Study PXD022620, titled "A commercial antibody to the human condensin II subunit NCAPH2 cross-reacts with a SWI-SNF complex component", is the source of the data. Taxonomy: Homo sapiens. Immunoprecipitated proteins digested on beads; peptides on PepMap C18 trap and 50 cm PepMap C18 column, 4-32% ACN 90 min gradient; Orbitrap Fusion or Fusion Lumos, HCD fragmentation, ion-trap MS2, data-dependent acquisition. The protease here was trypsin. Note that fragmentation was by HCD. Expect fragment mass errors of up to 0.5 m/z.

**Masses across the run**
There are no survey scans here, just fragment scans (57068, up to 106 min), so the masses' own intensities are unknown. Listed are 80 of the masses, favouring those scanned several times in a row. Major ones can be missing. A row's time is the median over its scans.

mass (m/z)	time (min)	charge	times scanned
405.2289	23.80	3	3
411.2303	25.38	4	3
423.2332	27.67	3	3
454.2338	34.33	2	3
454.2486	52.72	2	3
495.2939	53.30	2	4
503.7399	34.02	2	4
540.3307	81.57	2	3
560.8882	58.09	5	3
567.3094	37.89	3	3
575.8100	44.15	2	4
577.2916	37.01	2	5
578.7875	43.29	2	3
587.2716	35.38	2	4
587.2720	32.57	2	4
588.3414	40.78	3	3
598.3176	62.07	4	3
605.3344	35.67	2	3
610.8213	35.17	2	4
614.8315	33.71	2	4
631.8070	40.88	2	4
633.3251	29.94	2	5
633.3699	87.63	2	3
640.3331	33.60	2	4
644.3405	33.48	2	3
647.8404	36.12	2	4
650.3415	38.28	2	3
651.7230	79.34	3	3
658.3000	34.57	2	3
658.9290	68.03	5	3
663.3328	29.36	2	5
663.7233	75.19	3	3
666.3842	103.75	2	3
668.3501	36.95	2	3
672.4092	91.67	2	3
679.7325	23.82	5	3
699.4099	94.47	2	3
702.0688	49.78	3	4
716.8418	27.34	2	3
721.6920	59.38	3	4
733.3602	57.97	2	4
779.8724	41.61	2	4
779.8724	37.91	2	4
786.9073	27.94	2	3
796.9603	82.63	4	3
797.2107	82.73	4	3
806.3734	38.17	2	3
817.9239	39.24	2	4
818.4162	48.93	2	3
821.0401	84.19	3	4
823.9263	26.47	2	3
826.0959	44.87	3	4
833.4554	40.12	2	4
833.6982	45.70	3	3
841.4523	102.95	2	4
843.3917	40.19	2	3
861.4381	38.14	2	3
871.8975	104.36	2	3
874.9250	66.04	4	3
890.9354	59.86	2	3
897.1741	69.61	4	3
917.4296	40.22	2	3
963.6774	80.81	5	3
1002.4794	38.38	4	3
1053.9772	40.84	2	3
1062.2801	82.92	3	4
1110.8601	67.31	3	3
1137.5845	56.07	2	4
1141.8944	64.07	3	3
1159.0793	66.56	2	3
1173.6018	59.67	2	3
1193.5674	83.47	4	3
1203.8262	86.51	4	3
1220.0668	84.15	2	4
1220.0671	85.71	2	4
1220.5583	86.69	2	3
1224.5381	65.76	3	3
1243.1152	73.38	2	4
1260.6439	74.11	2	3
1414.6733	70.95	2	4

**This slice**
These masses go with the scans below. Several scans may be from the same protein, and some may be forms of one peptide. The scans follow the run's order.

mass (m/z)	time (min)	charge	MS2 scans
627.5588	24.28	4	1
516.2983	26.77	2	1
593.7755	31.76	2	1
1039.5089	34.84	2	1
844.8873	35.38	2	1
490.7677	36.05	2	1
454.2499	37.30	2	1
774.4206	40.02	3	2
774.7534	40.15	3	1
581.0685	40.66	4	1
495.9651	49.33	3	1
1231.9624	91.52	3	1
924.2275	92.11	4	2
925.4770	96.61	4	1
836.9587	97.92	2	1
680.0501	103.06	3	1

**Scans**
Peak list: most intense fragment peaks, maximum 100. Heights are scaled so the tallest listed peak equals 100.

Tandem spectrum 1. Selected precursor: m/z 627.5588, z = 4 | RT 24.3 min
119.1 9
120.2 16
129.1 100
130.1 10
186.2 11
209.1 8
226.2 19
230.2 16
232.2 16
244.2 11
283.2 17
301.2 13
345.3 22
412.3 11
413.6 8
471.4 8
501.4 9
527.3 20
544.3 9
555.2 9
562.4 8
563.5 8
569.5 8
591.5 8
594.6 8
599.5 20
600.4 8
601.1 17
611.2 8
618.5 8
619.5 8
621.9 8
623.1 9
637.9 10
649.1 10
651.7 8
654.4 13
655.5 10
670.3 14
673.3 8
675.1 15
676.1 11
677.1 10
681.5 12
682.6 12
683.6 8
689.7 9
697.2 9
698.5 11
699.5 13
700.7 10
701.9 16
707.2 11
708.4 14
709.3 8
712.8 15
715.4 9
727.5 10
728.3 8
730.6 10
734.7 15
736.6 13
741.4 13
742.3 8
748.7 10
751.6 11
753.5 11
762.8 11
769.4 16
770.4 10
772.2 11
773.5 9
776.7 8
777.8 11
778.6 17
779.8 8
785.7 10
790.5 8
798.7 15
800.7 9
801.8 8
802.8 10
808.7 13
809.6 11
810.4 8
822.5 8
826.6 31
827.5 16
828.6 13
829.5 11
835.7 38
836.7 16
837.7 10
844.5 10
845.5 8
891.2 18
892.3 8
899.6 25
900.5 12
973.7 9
Peaks accounted for: 244.2 -> y2 +PK, 699.5 -> y6, 734.7 -> y14^2, 777.8 -> y15^2 +S, 835.7 -> y16^2 +D, 230.2 -> b2 +TQ, 301.2 -> b3 +A, 129.1 -> y1-H2O, 826.6 -> y16-H2O^2, 544.3 -> b6-H2O, 899.6 -> y17^2 or y8, 120.2 -> Imm-F
Possible identities:
#1 TQASSSFQDSSQPAGKAEGIREPK selected as M+1: 45%
#2 TQASSSFQDSSQ[+0.9840]PAGKAEGIREPK: 25%
#3 TQASSSFQ[+0.9840]DSSQPAGKAEGIREPK: 10%

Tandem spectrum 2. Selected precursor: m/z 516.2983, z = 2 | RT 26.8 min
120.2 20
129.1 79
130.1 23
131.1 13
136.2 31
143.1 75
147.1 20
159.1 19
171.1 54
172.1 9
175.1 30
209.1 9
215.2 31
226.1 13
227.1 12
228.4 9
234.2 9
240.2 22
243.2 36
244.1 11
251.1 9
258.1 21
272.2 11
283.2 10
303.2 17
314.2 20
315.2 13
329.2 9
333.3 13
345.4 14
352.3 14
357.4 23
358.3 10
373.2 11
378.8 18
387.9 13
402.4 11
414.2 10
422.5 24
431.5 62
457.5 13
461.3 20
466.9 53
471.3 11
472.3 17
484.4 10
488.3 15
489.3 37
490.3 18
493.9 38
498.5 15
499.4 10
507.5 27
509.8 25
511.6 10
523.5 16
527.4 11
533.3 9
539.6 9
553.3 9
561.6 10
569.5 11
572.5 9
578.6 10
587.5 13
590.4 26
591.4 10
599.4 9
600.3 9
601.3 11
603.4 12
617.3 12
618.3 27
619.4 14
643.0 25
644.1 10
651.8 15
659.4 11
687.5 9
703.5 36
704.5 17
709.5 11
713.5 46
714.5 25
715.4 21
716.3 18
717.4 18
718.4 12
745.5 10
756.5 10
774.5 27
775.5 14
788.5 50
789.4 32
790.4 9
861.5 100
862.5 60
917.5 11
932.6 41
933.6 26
Peaks accounted for: 147.1 -> y1 +K, 333.3 -> y2 +W, 461.3 -> y3 +K, 590.4 -> y4 +E, 703.5 -> y5 +L, 774.5 -> y6 +A, 861.5 -> y7 +S, 431.5 -> y7^2, 932.6 -> y8 +A, 466.9 -> y8^2, 171.1 -> b2 +VA, 258.1 -> b3 +S, 329.2 -> b4 +A, 129.1 -> y1-H2O, 756.5 -> y6-H2O, 240.2 -> b3-H2O, 143.1 -> a2, 507.5 -> parent-H2O^2, 159.1 -> Imm-W, 591.4 -> y4 iso1, 704.5 -> y5 iso1, 775.5 -> y6 iso1, 862.5 -> y7 iso1, 933.6 -> y8 iso1
Possible identities:
#1 VASALEKWK: 99%

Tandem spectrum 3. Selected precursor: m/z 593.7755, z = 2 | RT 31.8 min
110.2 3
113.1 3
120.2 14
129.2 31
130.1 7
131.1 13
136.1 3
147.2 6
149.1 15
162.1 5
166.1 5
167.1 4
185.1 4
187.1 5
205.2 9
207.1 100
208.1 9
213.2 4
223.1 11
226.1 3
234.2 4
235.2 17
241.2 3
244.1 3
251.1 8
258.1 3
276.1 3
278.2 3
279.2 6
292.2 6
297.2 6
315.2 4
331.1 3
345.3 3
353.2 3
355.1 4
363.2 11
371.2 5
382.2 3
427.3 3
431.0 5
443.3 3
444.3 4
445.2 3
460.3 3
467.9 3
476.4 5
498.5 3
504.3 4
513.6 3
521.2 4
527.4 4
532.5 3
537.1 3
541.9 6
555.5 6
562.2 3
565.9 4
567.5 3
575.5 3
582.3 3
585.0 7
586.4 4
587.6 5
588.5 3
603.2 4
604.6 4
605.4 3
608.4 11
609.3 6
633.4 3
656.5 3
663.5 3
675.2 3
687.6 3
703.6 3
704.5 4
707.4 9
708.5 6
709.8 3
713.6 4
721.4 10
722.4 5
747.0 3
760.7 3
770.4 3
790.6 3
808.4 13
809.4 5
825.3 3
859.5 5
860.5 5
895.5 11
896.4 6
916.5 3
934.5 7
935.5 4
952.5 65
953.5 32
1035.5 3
Peaks accounted for: 147.2 -> y1 +K, 276.1 -> y2 +E, 363.2 -> y3 +S, 476.4 -> y4 +L, 707.4 -> y6 +CQ, 808.4 -> y7 +T, 895.5 -> y8 +S, 952.5 -> y9 +G, 235.2 -> b2 +SF, 292.2 -> b3 +G, 129.2 -> y1-H2O, 258.1 -> y2-H2O, 586.4 -> y5-H2O, 934.5 -> y9-H2O, 207.1 -> a2, 120.2 -> Imm-F, 809.4 -> y7 iso1, 896.4 -> y8 iso1, 953.5 -> y9 iso1
Possible identities:
#1 SFGSTCQLSEK: 90%

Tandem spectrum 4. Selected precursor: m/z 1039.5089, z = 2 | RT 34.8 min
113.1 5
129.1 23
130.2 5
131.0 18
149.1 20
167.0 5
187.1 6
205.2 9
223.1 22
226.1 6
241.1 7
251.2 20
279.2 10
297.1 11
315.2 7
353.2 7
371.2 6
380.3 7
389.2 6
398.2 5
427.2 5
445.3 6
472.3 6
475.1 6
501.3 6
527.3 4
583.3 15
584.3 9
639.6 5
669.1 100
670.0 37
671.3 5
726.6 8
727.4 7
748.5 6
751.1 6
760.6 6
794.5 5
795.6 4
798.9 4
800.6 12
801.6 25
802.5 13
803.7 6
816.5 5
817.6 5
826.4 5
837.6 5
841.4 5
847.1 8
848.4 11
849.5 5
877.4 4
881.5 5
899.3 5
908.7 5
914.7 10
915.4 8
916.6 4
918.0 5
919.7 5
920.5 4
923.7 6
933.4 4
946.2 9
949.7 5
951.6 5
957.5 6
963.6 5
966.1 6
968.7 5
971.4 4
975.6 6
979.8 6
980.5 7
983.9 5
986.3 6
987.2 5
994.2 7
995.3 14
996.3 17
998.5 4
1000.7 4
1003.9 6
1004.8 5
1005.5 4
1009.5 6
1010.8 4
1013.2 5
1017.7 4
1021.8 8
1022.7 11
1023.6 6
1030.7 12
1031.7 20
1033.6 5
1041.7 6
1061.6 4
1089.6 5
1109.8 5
Peaks accounted for: 472.3 -> y4, 848.4 -> y7 +FKT, 963.6 -> y8 +D, 914.7 -> y16^2, 251.2 -> b2 +HL, 398.2 -> b3 +F, 583.3 -> b5 +GQ, 794.5 -> b7 +PN, 881.5 -> b8 +S, 129.1 -> y1-H2O, 226.1 -> y2-H2O, 380.3 -> b3-H2O, 223.1 -> a2, 427.2 -> a4, 1030.7 -> parent-H2O^2, 849.5 -> y7 iso1
Possible identities:
#1 HLFGQPNSAYDFKTNNPK: 99%

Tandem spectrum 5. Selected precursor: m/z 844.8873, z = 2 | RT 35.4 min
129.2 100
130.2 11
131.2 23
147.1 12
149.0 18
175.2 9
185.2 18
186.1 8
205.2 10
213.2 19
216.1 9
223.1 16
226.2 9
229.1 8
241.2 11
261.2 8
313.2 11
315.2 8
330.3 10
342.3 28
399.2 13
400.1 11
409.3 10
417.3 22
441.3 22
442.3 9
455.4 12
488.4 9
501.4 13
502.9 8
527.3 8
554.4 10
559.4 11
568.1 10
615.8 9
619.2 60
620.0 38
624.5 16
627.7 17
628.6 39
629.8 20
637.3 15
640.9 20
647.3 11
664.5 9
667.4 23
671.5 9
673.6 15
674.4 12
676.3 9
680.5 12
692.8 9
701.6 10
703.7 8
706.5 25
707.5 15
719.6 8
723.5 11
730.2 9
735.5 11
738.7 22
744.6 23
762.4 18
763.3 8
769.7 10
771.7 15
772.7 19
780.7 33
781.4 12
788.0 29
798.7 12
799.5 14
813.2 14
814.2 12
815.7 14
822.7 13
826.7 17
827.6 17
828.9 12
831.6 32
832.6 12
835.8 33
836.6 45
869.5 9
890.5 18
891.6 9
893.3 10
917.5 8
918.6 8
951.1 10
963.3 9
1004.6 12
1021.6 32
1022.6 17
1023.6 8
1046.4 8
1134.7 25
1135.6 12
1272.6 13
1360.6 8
Peaks accounted for: 409.3 -> y3 +MMK, 667.4 -> y5 +EE, 780.7 -> y6 +L, 917.5 -> y7 +H, 1046.4 -> y8 +E, 1272.6 -> y10 +PE, 680.5 -> y11^2 +S, 788.0 -> y13^2 +SK, 330.3 -> b3 +NSK, 417.3 -> b4 +S, 129.2 -> y1-H2O, 185.2 -> b2-NH3, 313.2 -> b3-NH3, 399.2 -> b4-H2O, 1004.6 -> b9-H2O, 1134.7 -> b10-NH3, 835.8 -> parent-H2O^2, 1135.6 -> b10-NH3 iso1
Possible identities:
#1 NSKSPEEHLEEMMK: 99%

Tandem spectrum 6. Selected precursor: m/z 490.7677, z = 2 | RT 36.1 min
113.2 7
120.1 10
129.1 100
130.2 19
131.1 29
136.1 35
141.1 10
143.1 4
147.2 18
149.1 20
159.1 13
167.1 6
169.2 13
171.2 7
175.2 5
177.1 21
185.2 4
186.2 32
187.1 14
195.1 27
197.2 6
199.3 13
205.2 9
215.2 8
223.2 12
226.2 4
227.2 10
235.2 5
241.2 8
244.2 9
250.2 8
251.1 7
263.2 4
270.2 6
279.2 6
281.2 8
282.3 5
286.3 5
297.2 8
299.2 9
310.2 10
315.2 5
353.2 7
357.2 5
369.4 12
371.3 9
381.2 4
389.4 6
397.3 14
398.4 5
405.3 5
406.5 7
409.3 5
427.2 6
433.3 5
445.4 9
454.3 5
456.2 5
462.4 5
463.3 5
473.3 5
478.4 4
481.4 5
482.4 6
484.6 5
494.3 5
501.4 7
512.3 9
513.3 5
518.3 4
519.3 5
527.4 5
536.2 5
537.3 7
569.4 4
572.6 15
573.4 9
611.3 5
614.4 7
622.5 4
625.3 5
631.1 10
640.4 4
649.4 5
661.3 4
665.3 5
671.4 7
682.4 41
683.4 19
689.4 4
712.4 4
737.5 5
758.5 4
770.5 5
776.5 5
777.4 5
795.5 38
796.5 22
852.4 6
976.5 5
Peaks accounted for: 147.2 -> y1 +K, 250.2 -> y2 +C, 397.3 -> y3 +F, 512.3 -> y4 +D, 625.3 -> y5 +L, 682.4 -> y6 +G, 795.5 -> y7 +I, 186.2 -> b2 +GK, 299.2 -> b3 +I, 129.1 -> y1-H2O, 494.3 -> y4-H2O, 665.3 -> y6-NH3, 169.2 -> b2-NH3, 281.2 -> b3-H2O, 120.1 -> Imm-F, 683.4 -> y6 iso1, 796.5 -> y7 iso1
Possible identities:
#1 GKIGLDFCK: 90%

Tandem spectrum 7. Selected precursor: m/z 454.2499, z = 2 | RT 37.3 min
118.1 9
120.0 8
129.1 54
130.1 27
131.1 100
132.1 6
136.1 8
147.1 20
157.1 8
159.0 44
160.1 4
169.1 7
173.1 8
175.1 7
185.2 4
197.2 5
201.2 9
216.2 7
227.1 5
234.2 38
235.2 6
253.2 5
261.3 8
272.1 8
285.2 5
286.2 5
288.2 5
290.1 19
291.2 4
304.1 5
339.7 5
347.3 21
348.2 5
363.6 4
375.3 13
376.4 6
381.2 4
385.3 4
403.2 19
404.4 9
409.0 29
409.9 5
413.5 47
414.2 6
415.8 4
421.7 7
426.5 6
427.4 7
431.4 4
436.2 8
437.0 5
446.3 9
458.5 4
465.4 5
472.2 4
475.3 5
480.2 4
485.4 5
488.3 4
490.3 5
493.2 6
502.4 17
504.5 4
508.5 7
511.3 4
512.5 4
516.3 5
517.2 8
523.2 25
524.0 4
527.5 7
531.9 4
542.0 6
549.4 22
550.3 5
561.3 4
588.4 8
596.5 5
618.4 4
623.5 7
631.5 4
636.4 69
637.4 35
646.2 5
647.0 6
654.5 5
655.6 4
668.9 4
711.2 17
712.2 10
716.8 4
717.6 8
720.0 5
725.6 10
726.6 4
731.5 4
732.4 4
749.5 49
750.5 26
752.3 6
Peaks accounted for: 147.1 -> y1 +K, 234.2 -> y2 +S, 347.3 -> y3 +I, 446.3 -> y4 +V, 549.4 -> y5 +C, 636.4 -> y6 +S, 749.5 -> y7 +L, 375.3 -> y7^2, 159.0 -> b2 +SA, 272.1 -> b3 +L, 561.3 -> b6 +SCV, 129.1 -> y1-H2O, 216.2 -> y2-H2O, 618.4 -> y6-H2O, 731.5 -> y7-H2O, 732.4 -> y7-NH3, 131.1 -> a2, 550.3 -> y5 iso1, 637.4 -> y6 iso1, 750.5 -> y7 iso1
Possible identities:
#1 SALSCVISK: 90%

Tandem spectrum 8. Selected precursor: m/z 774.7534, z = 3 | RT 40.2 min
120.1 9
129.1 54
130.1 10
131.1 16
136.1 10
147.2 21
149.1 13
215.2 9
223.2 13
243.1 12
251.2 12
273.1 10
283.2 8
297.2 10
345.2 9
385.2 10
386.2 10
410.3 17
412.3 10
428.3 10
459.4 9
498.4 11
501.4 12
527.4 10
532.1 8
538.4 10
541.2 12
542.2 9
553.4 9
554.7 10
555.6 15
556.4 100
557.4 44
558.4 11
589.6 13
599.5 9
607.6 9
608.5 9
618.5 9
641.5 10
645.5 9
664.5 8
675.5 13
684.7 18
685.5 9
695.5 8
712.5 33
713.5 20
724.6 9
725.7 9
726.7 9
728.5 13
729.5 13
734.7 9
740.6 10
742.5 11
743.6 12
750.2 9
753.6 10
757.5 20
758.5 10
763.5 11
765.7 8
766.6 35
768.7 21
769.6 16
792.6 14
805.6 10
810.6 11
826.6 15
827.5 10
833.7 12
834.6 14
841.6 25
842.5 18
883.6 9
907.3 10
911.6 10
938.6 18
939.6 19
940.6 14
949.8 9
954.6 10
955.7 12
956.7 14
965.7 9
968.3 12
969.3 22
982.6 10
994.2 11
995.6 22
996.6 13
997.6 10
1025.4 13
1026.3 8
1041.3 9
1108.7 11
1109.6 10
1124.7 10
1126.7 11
Peaks accounted for: 147.2 -> y1 +K, 459.4 -> y4 +PSK, 556.4 -> y5 +P, 712.5 -> y7 +GV, 841.6 -> y8 +E, 954.6 -> y9 +L, 1126.7 -> y11 +GD, 607.6 -> y12^2 +S, 1025.4 -> y20^2, 273.1 -> b3 +GSQ, 386.2 -> b4 +I, 599.5 -> b6 +GR, 728.5 -> b7 +E, 938.6 -> b9 +PI, 995.6 -> b10 +G, 498.4 -> b10^2, 1108.7 -> b11 +L, 684.7 -> b14^2 +SGD, 805.6 -> b16^2 +LE, 883.6 -> b18^2 +GV, 129.1 -> y1-H2O, 345.2 -> y3-NH3, 538.4 -> y5-H2O, 557.4 -> y5 iso1, 713.5 -> y7 iso1, 996.6 -> b10 iso1
Possible identities:
#1 GSQIGREPIGLSGDLEGVPPSKK selected as M+1: 99%

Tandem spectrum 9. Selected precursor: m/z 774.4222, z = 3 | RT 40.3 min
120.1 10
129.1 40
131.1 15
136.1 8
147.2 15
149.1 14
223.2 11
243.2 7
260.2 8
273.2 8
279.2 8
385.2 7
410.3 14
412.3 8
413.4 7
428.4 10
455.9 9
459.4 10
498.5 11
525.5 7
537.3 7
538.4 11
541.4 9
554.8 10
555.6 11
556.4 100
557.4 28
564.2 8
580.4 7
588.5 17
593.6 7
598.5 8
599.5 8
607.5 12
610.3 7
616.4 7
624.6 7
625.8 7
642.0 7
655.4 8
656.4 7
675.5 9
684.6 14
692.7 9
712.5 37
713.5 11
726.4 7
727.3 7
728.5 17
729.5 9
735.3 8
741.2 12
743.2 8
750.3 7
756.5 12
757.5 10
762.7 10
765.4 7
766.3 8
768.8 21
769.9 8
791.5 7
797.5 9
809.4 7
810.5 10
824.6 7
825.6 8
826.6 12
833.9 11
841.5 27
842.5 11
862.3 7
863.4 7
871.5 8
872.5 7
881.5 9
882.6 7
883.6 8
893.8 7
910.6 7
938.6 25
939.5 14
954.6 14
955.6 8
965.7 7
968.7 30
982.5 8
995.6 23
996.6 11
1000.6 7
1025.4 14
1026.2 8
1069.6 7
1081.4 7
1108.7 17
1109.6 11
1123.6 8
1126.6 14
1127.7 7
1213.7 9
Peaks accounted for: 147.2 -> y1 +K, 459.4 -> y4 +PSK, 556.4 -> y5 +P, 655.4 -> y6 +V, 712.5 -> y7 +G, 841.5 -> y8 +E, 954.6 -> y9 +L, 1069.6 -> y10 +D, 1126.6 -> y11 +G, 1213.7 -> y12 +S, 607.5 -> y12^2, 692.7 -> y14^2 +GL, 797.5 -> y16^2 +PI, 968.7 -> y19^2 +GRE, 1025.4 -> y20^2 +I, 273.2 -> b3 +GSQ, 728.5 -> b7, 938.6 -> b9 +PI, 995.6 -> b10 +G, 498.5 -> b10^2, 1108.7 -> b11 +L, 684.6 -> b14^2 +SGD, 741.2 -> b15^2 +L, 833.9 -> b17^2 +EG, 883.6 -> b18^2 +V, 129.1 -> y1-H2O, 538.4 -> y5-H2O, 675.5 -> b14-H2O^2, 554.8 -> b11^2 or y11-H2O^2, 598.5 -> b12^2 or y12-H2O^2, 768.8 -> parent-H2O^3, 557.4 -> y5 iso1, 713.5 -> y7 iso1, 729.5 -> b7 iso1, 842.5 -> y8 iso1, 939.5 -> b9 iso1, 955.6 -> y9 iso1, 996.6 -> b10 iso1, 1109.6 -> b11 iso1, 1127.7 -> y11 iso1
Possible identities:
#1 GSQIGREPIGLSGDLEGVPPSKK: 99%

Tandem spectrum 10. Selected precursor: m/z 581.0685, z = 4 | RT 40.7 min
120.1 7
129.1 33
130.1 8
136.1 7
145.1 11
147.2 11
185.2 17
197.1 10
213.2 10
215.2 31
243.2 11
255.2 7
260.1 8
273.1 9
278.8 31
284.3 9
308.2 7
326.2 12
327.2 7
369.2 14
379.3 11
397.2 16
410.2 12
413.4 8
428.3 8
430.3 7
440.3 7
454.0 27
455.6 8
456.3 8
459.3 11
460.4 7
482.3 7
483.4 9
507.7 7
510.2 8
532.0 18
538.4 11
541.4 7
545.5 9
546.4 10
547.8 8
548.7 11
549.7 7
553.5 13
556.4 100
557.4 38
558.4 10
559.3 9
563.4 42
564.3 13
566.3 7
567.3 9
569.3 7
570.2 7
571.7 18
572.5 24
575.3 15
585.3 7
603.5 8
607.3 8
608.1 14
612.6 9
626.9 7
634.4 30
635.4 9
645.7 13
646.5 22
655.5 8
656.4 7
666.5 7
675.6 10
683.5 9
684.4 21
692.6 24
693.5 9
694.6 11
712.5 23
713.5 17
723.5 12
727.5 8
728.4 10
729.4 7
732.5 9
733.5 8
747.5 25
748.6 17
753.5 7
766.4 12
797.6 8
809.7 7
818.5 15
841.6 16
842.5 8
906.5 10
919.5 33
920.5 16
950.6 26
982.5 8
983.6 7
Same neutral mass as scan 9, at another charge and at about the same time. Shared peaks include that scan's b14^2, y1, y4, y5, y6, y7, y8 and y14^2.
Peaks accounted for: 147.2 -> y1 +K, 459.3 -> y4 +PSK, 556.4 -> y5 +P, 278.8 -> y5^2, 655.5 -> y6 +V, 712.5 -> y7 +G, 841.6 -> y8 +E, 692.6 -> y14^2, 145.1 -> b2 +GS, 273.1 -> b3 +Q, 728.4 -> b7, 413.4 -> b8^2 +P, 626.9 -> b13^2, 684.4 -> b14^2 +D, 129.1 -> y1-H2O, 538.4 -> y5-H2O, 255.2 -> b3-H2O, 369.2 -> b4-NH3, 797.6 -> y16^2 or a8, 557.4 -> y5 iso1, 842.5 -> y8 iso1
Possible identities:
#1 GSQIGREPIGLSGDLEGVPPSKK: 99%

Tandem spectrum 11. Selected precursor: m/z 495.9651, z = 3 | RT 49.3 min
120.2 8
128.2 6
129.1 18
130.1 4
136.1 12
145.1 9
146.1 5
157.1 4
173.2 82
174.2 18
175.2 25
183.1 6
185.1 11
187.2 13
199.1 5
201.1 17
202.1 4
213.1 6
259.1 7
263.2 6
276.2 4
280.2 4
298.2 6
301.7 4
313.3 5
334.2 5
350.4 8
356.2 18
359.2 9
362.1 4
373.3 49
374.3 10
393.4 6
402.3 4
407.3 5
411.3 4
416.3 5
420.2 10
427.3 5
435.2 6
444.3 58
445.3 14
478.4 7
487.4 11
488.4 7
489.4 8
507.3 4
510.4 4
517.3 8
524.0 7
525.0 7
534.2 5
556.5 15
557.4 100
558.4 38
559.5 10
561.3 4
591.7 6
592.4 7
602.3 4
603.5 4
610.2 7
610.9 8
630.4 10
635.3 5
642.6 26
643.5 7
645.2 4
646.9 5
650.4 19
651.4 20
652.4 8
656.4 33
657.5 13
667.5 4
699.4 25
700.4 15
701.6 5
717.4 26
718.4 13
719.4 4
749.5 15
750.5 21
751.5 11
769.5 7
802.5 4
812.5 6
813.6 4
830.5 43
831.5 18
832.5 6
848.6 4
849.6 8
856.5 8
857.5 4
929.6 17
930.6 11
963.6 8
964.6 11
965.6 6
Peaks accounted for: 175.2 -> y1 +R, 276.2 -> y2 +T, 373.3 -> y3 +P, 187.2 -> y3^2, 444.3 -> y4 +A, 557.4 -> y5 +L, 769.5 -> y7 +LV, 856.5 -> y8 +S, 129.1 -> b2^2 +KQ, 420.2 -> b3 +Y, 517.3 -> b4 +P, 630.4 -> b5 +I, 717.4 -> b6 +S, 359.2 -> b6^2, 830.5 -> b7 +L, 929.6 -> b8 +V, 157.1 -> y1-H2O, 356.2 -> y3-NH3, 427.3 -> y4-NH3, 402.3 -> b3-H2O, 699.4 -> b6-H2O, 350.4 -> b6-H2O^2, 812.5 -> b7-H2O, 656.4 -> y6 or b12^2, 136.1 -> Imm-Y, 374.3 -> y3 iso1, 445.3 -> y4 iso1, 558.4 -> y5 iso1, 700.4 -> b6-H2O iso1, 718.4 -> b6 iso1, 831.5 -> b7 iso1, 857.5 -> y8 iso1, 930.6 -> b8 iso1
Possible identities:
#1 KQYPISLVLAPTR: 99%

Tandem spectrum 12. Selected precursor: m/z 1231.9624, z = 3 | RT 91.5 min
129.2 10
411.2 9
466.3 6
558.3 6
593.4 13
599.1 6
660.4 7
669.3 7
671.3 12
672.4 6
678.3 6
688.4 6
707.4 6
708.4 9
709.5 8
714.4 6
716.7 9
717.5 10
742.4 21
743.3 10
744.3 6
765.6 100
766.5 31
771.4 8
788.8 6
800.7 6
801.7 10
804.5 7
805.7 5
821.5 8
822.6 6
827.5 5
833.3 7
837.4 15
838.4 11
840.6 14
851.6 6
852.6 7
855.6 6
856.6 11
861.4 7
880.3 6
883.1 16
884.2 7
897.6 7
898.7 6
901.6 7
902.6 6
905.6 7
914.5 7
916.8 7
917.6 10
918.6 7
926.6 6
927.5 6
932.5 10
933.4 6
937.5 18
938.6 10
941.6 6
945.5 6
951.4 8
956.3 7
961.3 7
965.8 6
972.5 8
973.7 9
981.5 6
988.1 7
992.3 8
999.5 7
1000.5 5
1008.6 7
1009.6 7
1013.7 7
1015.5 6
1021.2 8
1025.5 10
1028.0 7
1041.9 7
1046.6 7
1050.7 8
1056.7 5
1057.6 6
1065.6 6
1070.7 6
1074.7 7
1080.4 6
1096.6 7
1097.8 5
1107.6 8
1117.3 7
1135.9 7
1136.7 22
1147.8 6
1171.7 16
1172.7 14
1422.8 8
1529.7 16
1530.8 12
Peaks accounted for: 593.4 -> y5, 708.4 -> y6 +D, 821.5 -> y7 +L, 411.2 -> y7^2, 1529.7 -> y14, 765.6 -> y14^2, 1136.7 -> y22^2, 861.4 -> b8, 1008.6 -> b9 +F, 1422.8 -> b13, 917.6 -> b18^2, 129.2 -> y1-H2O, 804.5 -> y7-NH3, 1050.7 -> y20-H2O^2, 1530.8 -> y14 iso1
Possible identities:
#1 VNKDFGSIFSTLLPGAN[+0.9840]AM[+15.9949]LAPPEGQTVLDGLEFK: 60%
#2 VNKDFGSIFSTLLPGANAM[+15.9949]LAPPEGQ[+0.9840]TVLDGLEFK: 10%
The site of the modification is ambiguous.

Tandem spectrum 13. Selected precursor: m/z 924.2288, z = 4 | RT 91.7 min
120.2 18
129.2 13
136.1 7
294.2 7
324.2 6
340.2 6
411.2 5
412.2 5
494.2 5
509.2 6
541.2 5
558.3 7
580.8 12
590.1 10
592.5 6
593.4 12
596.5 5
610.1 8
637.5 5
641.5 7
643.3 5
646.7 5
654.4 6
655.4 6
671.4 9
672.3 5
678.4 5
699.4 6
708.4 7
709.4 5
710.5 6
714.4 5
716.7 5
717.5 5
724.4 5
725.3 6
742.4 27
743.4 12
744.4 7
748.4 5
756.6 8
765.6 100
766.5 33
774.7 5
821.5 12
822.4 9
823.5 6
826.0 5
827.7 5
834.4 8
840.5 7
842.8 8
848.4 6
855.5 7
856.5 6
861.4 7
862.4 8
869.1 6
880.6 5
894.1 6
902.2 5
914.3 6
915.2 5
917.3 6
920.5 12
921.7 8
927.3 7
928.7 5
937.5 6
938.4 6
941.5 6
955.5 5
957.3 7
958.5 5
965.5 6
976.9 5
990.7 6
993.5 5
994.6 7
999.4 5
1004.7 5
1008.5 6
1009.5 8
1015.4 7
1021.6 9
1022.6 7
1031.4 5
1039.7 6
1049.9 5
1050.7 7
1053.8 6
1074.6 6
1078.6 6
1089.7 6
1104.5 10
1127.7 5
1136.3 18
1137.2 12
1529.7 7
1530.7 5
Peaks accounted for: 294.2 -> y2 +FK, 593.4 -> y5 +GLE, 708.4 -> y6 +D, 821.5 -> y7 +L, 920.5 -> y8 +V, 1021.6 -> y9 +T, 1529.7 -> y14, 765.6 -> y14^2, 1136.3 -> y22^2, 748.4 -> b7, 861.4 -> b8 +I, 1008.5 -> b9 +F, 129.2 -> y1-H2O, 643.3 -> b6-H2O, 590.1 -> b11-H2O^2, 120.2 -> Imm-F, 921.7 -> y8 iso1, 1022.6 -> y9 iso1, 1530.7 -> y14 iso1
Possible identities:
#1 VNKDFGSIFSTLLPGANAM[+15.9949]LAPPEGQTVLDGLEFK selected as M+1: 70%
#2 VNKDFGSIFSTLLP[+15.9949]GANAMLAPPEGQTVLDGLEFK selected as M+1: 10%
The site of the modification is ambiguous.

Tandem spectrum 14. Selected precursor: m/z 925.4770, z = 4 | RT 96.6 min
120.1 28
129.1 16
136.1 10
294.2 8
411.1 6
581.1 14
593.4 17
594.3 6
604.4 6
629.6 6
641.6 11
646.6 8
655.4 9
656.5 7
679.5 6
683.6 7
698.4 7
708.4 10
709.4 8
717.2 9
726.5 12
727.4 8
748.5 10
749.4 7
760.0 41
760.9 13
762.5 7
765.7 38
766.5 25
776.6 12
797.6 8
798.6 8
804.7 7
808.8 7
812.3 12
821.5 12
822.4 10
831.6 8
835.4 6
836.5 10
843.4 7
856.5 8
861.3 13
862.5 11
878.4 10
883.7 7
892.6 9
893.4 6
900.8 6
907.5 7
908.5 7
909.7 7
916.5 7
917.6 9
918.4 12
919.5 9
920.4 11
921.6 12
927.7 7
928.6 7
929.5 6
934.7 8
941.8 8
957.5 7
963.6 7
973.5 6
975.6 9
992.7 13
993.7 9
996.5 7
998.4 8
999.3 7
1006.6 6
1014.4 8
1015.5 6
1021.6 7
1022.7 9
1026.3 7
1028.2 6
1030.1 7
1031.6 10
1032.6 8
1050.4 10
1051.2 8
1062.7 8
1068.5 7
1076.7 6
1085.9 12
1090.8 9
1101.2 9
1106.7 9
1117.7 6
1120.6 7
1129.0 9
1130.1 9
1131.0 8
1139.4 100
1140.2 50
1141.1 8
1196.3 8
Peaks accounted for: no ion series assigned
Possible identities: none found

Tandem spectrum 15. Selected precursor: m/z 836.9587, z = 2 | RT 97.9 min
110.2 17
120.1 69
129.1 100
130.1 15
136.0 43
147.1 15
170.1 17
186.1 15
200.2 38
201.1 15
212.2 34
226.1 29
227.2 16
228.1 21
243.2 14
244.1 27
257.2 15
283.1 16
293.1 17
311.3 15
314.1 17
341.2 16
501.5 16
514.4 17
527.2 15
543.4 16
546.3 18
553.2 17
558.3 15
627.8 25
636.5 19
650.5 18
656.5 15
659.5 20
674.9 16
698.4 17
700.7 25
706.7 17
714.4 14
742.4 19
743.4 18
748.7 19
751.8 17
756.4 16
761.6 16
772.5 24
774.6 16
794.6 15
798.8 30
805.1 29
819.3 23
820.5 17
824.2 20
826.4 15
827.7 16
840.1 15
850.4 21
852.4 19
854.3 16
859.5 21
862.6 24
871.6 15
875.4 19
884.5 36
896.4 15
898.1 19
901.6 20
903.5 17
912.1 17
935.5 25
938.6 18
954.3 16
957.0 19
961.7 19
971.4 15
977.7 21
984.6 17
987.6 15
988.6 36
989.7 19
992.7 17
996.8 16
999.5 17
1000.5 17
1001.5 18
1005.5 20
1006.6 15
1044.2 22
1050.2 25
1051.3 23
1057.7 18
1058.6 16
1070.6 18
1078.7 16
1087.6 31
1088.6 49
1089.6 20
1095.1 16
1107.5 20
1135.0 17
Peaks accounted for: 147.1 -> y1 +K, 546.3 -> y4 +NWV, 659.5 -> y5 +L, 772.5 -> y6 +I, 859.5 -> y7 +S, 988.6 -> y8 +E, 1087.6 -> y9 +V, 129.1 -> y1-H2O, 558.3 -> a7, 228.1 -> a3 or y2-H2O, 989.7 -> y8 iso1
Possible identities:
#1 AAIGCGIVESILNWVK: 90%

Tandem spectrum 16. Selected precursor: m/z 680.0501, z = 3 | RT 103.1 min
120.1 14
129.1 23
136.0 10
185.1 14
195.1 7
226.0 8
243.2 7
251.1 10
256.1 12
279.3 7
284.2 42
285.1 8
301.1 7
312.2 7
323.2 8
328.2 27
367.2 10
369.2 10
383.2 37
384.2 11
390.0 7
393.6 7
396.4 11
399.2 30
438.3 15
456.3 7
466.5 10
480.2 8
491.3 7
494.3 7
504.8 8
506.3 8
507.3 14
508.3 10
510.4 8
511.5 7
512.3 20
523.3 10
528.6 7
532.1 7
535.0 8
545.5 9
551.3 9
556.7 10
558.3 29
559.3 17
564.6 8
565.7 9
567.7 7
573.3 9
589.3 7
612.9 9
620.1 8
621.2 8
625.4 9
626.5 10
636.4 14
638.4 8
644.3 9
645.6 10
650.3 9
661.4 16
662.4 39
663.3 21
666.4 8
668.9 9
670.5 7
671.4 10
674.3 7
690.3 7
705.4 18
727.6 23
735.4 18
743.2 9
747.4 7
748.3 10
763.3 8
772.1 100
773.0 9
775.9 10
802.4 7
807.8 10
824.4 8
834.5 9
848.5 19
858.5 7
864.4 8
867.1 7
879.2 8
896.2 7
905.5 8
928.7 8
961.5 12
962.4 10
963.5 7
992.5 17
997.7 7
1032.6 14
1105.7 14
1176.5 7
Peaks accounted for: 558.3 -> y5, 705.4 -> y6 +F, 905.5 -> y8 +SL, 992.5 -> y9 +S, 1105.7 -> y10 +L, 1176.5 -> y11 +A, 772.1 -> y15^2, 185.1 -> b2 +[+42.0106]-AA, 284.2 -> b3 +V, 383.2 -> b4 +V, 690.3 -> b7 +LPP, 256.1 -> a3, 662.4 -> a7, 120.1 -> Imm-F, 384.2 -> b4 iso1
Possible identities:
#1 [+42.0106]-AAVVLPPTAALSSLFPASQR: 99%

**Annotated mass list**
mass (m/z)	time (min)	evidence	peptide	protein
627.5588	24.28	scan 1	TQASSSFQDSSQPAGKAEGIREPK selected as M+1 (modification uncertain)	NOP2
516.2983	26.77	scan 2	VASALEKWK	BAZ1B
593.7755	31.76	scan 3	SFGSTCQLSEK	TOP2A
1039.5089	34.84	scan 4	HLFGQPNSAYDFKTNNPK	SMC2
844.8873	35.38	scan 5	NSKSPEEHLEEMMK	BAZ1B
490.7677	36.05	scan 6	GKIGLDFCK	DDX3X (or a close relative)
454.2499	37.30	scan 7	SALSCVISK	BAZ1B
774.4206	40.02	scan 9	GSQIGREPIGLSGDLEGVPPSKK	a variant or close relative of BCL7A
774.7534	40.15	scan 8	GSQIGREPIGLSGDLEGVPPSKK selected as M+1	a variant or close relative of BCL7A
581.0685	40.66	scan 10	GSQIGREPIGLSGDLEGVPPSKK	a variant or close relative of BCL7A
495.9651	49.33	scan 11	KQYPISLVLAPTR	DDX3X (or a close relative)
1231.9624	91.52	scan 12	VNKDFGSIFSTLLPGAN[+0.9840]AM[+15.9949]LAPPEGQTVLDGLEFK (uncertain)	SMC2, if the peptide is right
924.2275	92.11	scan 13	VNKDFGSIFSTLLPGANAM[+15.9949]LAPPEGQTVLDGLEFK selected as M+1 (site uncertain)	SMC2
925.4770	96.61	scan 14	unassigned	-
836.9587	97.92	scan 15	AAIGCGIVESILNWVK	TOP2A
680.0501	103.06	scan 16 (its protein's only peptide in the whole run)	[+42.0106]-AAVVLPPTAALSSLFPASQR	ZNF557 (rests on one peptide)

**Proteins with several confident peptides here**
- Scans 2, 5 and 7: 3 peptides of Tyrosine-protein kinase BAZ1B (BAZ1B, Q9UIG0). These scans cover residues 358-371, 493-501 and 1145-1153 of its 1483 residues.
- Scans 3 and 15: 2 peptides of DNA topoisomerase 2-alpha (TOP2A, P11388). These scans cover residues 387-397 and 401-416 of its 1531 residues.
- Scans 4 and 13: 2 peptides of Structural maintenance of chromosomes protein 2 (SMC2, O95347). These scans cover residues 946-963 and 1037-1071 of its 1197 residues. Scan 12 may belong here too.
- Scans 6 and 11: 2 peptides of ATP-dependent RNA helicase DDX3X (DDX3X, O00571). These scans cover residues 264-276 and 334-342 of its 662 residues. Each could also come from a close relative.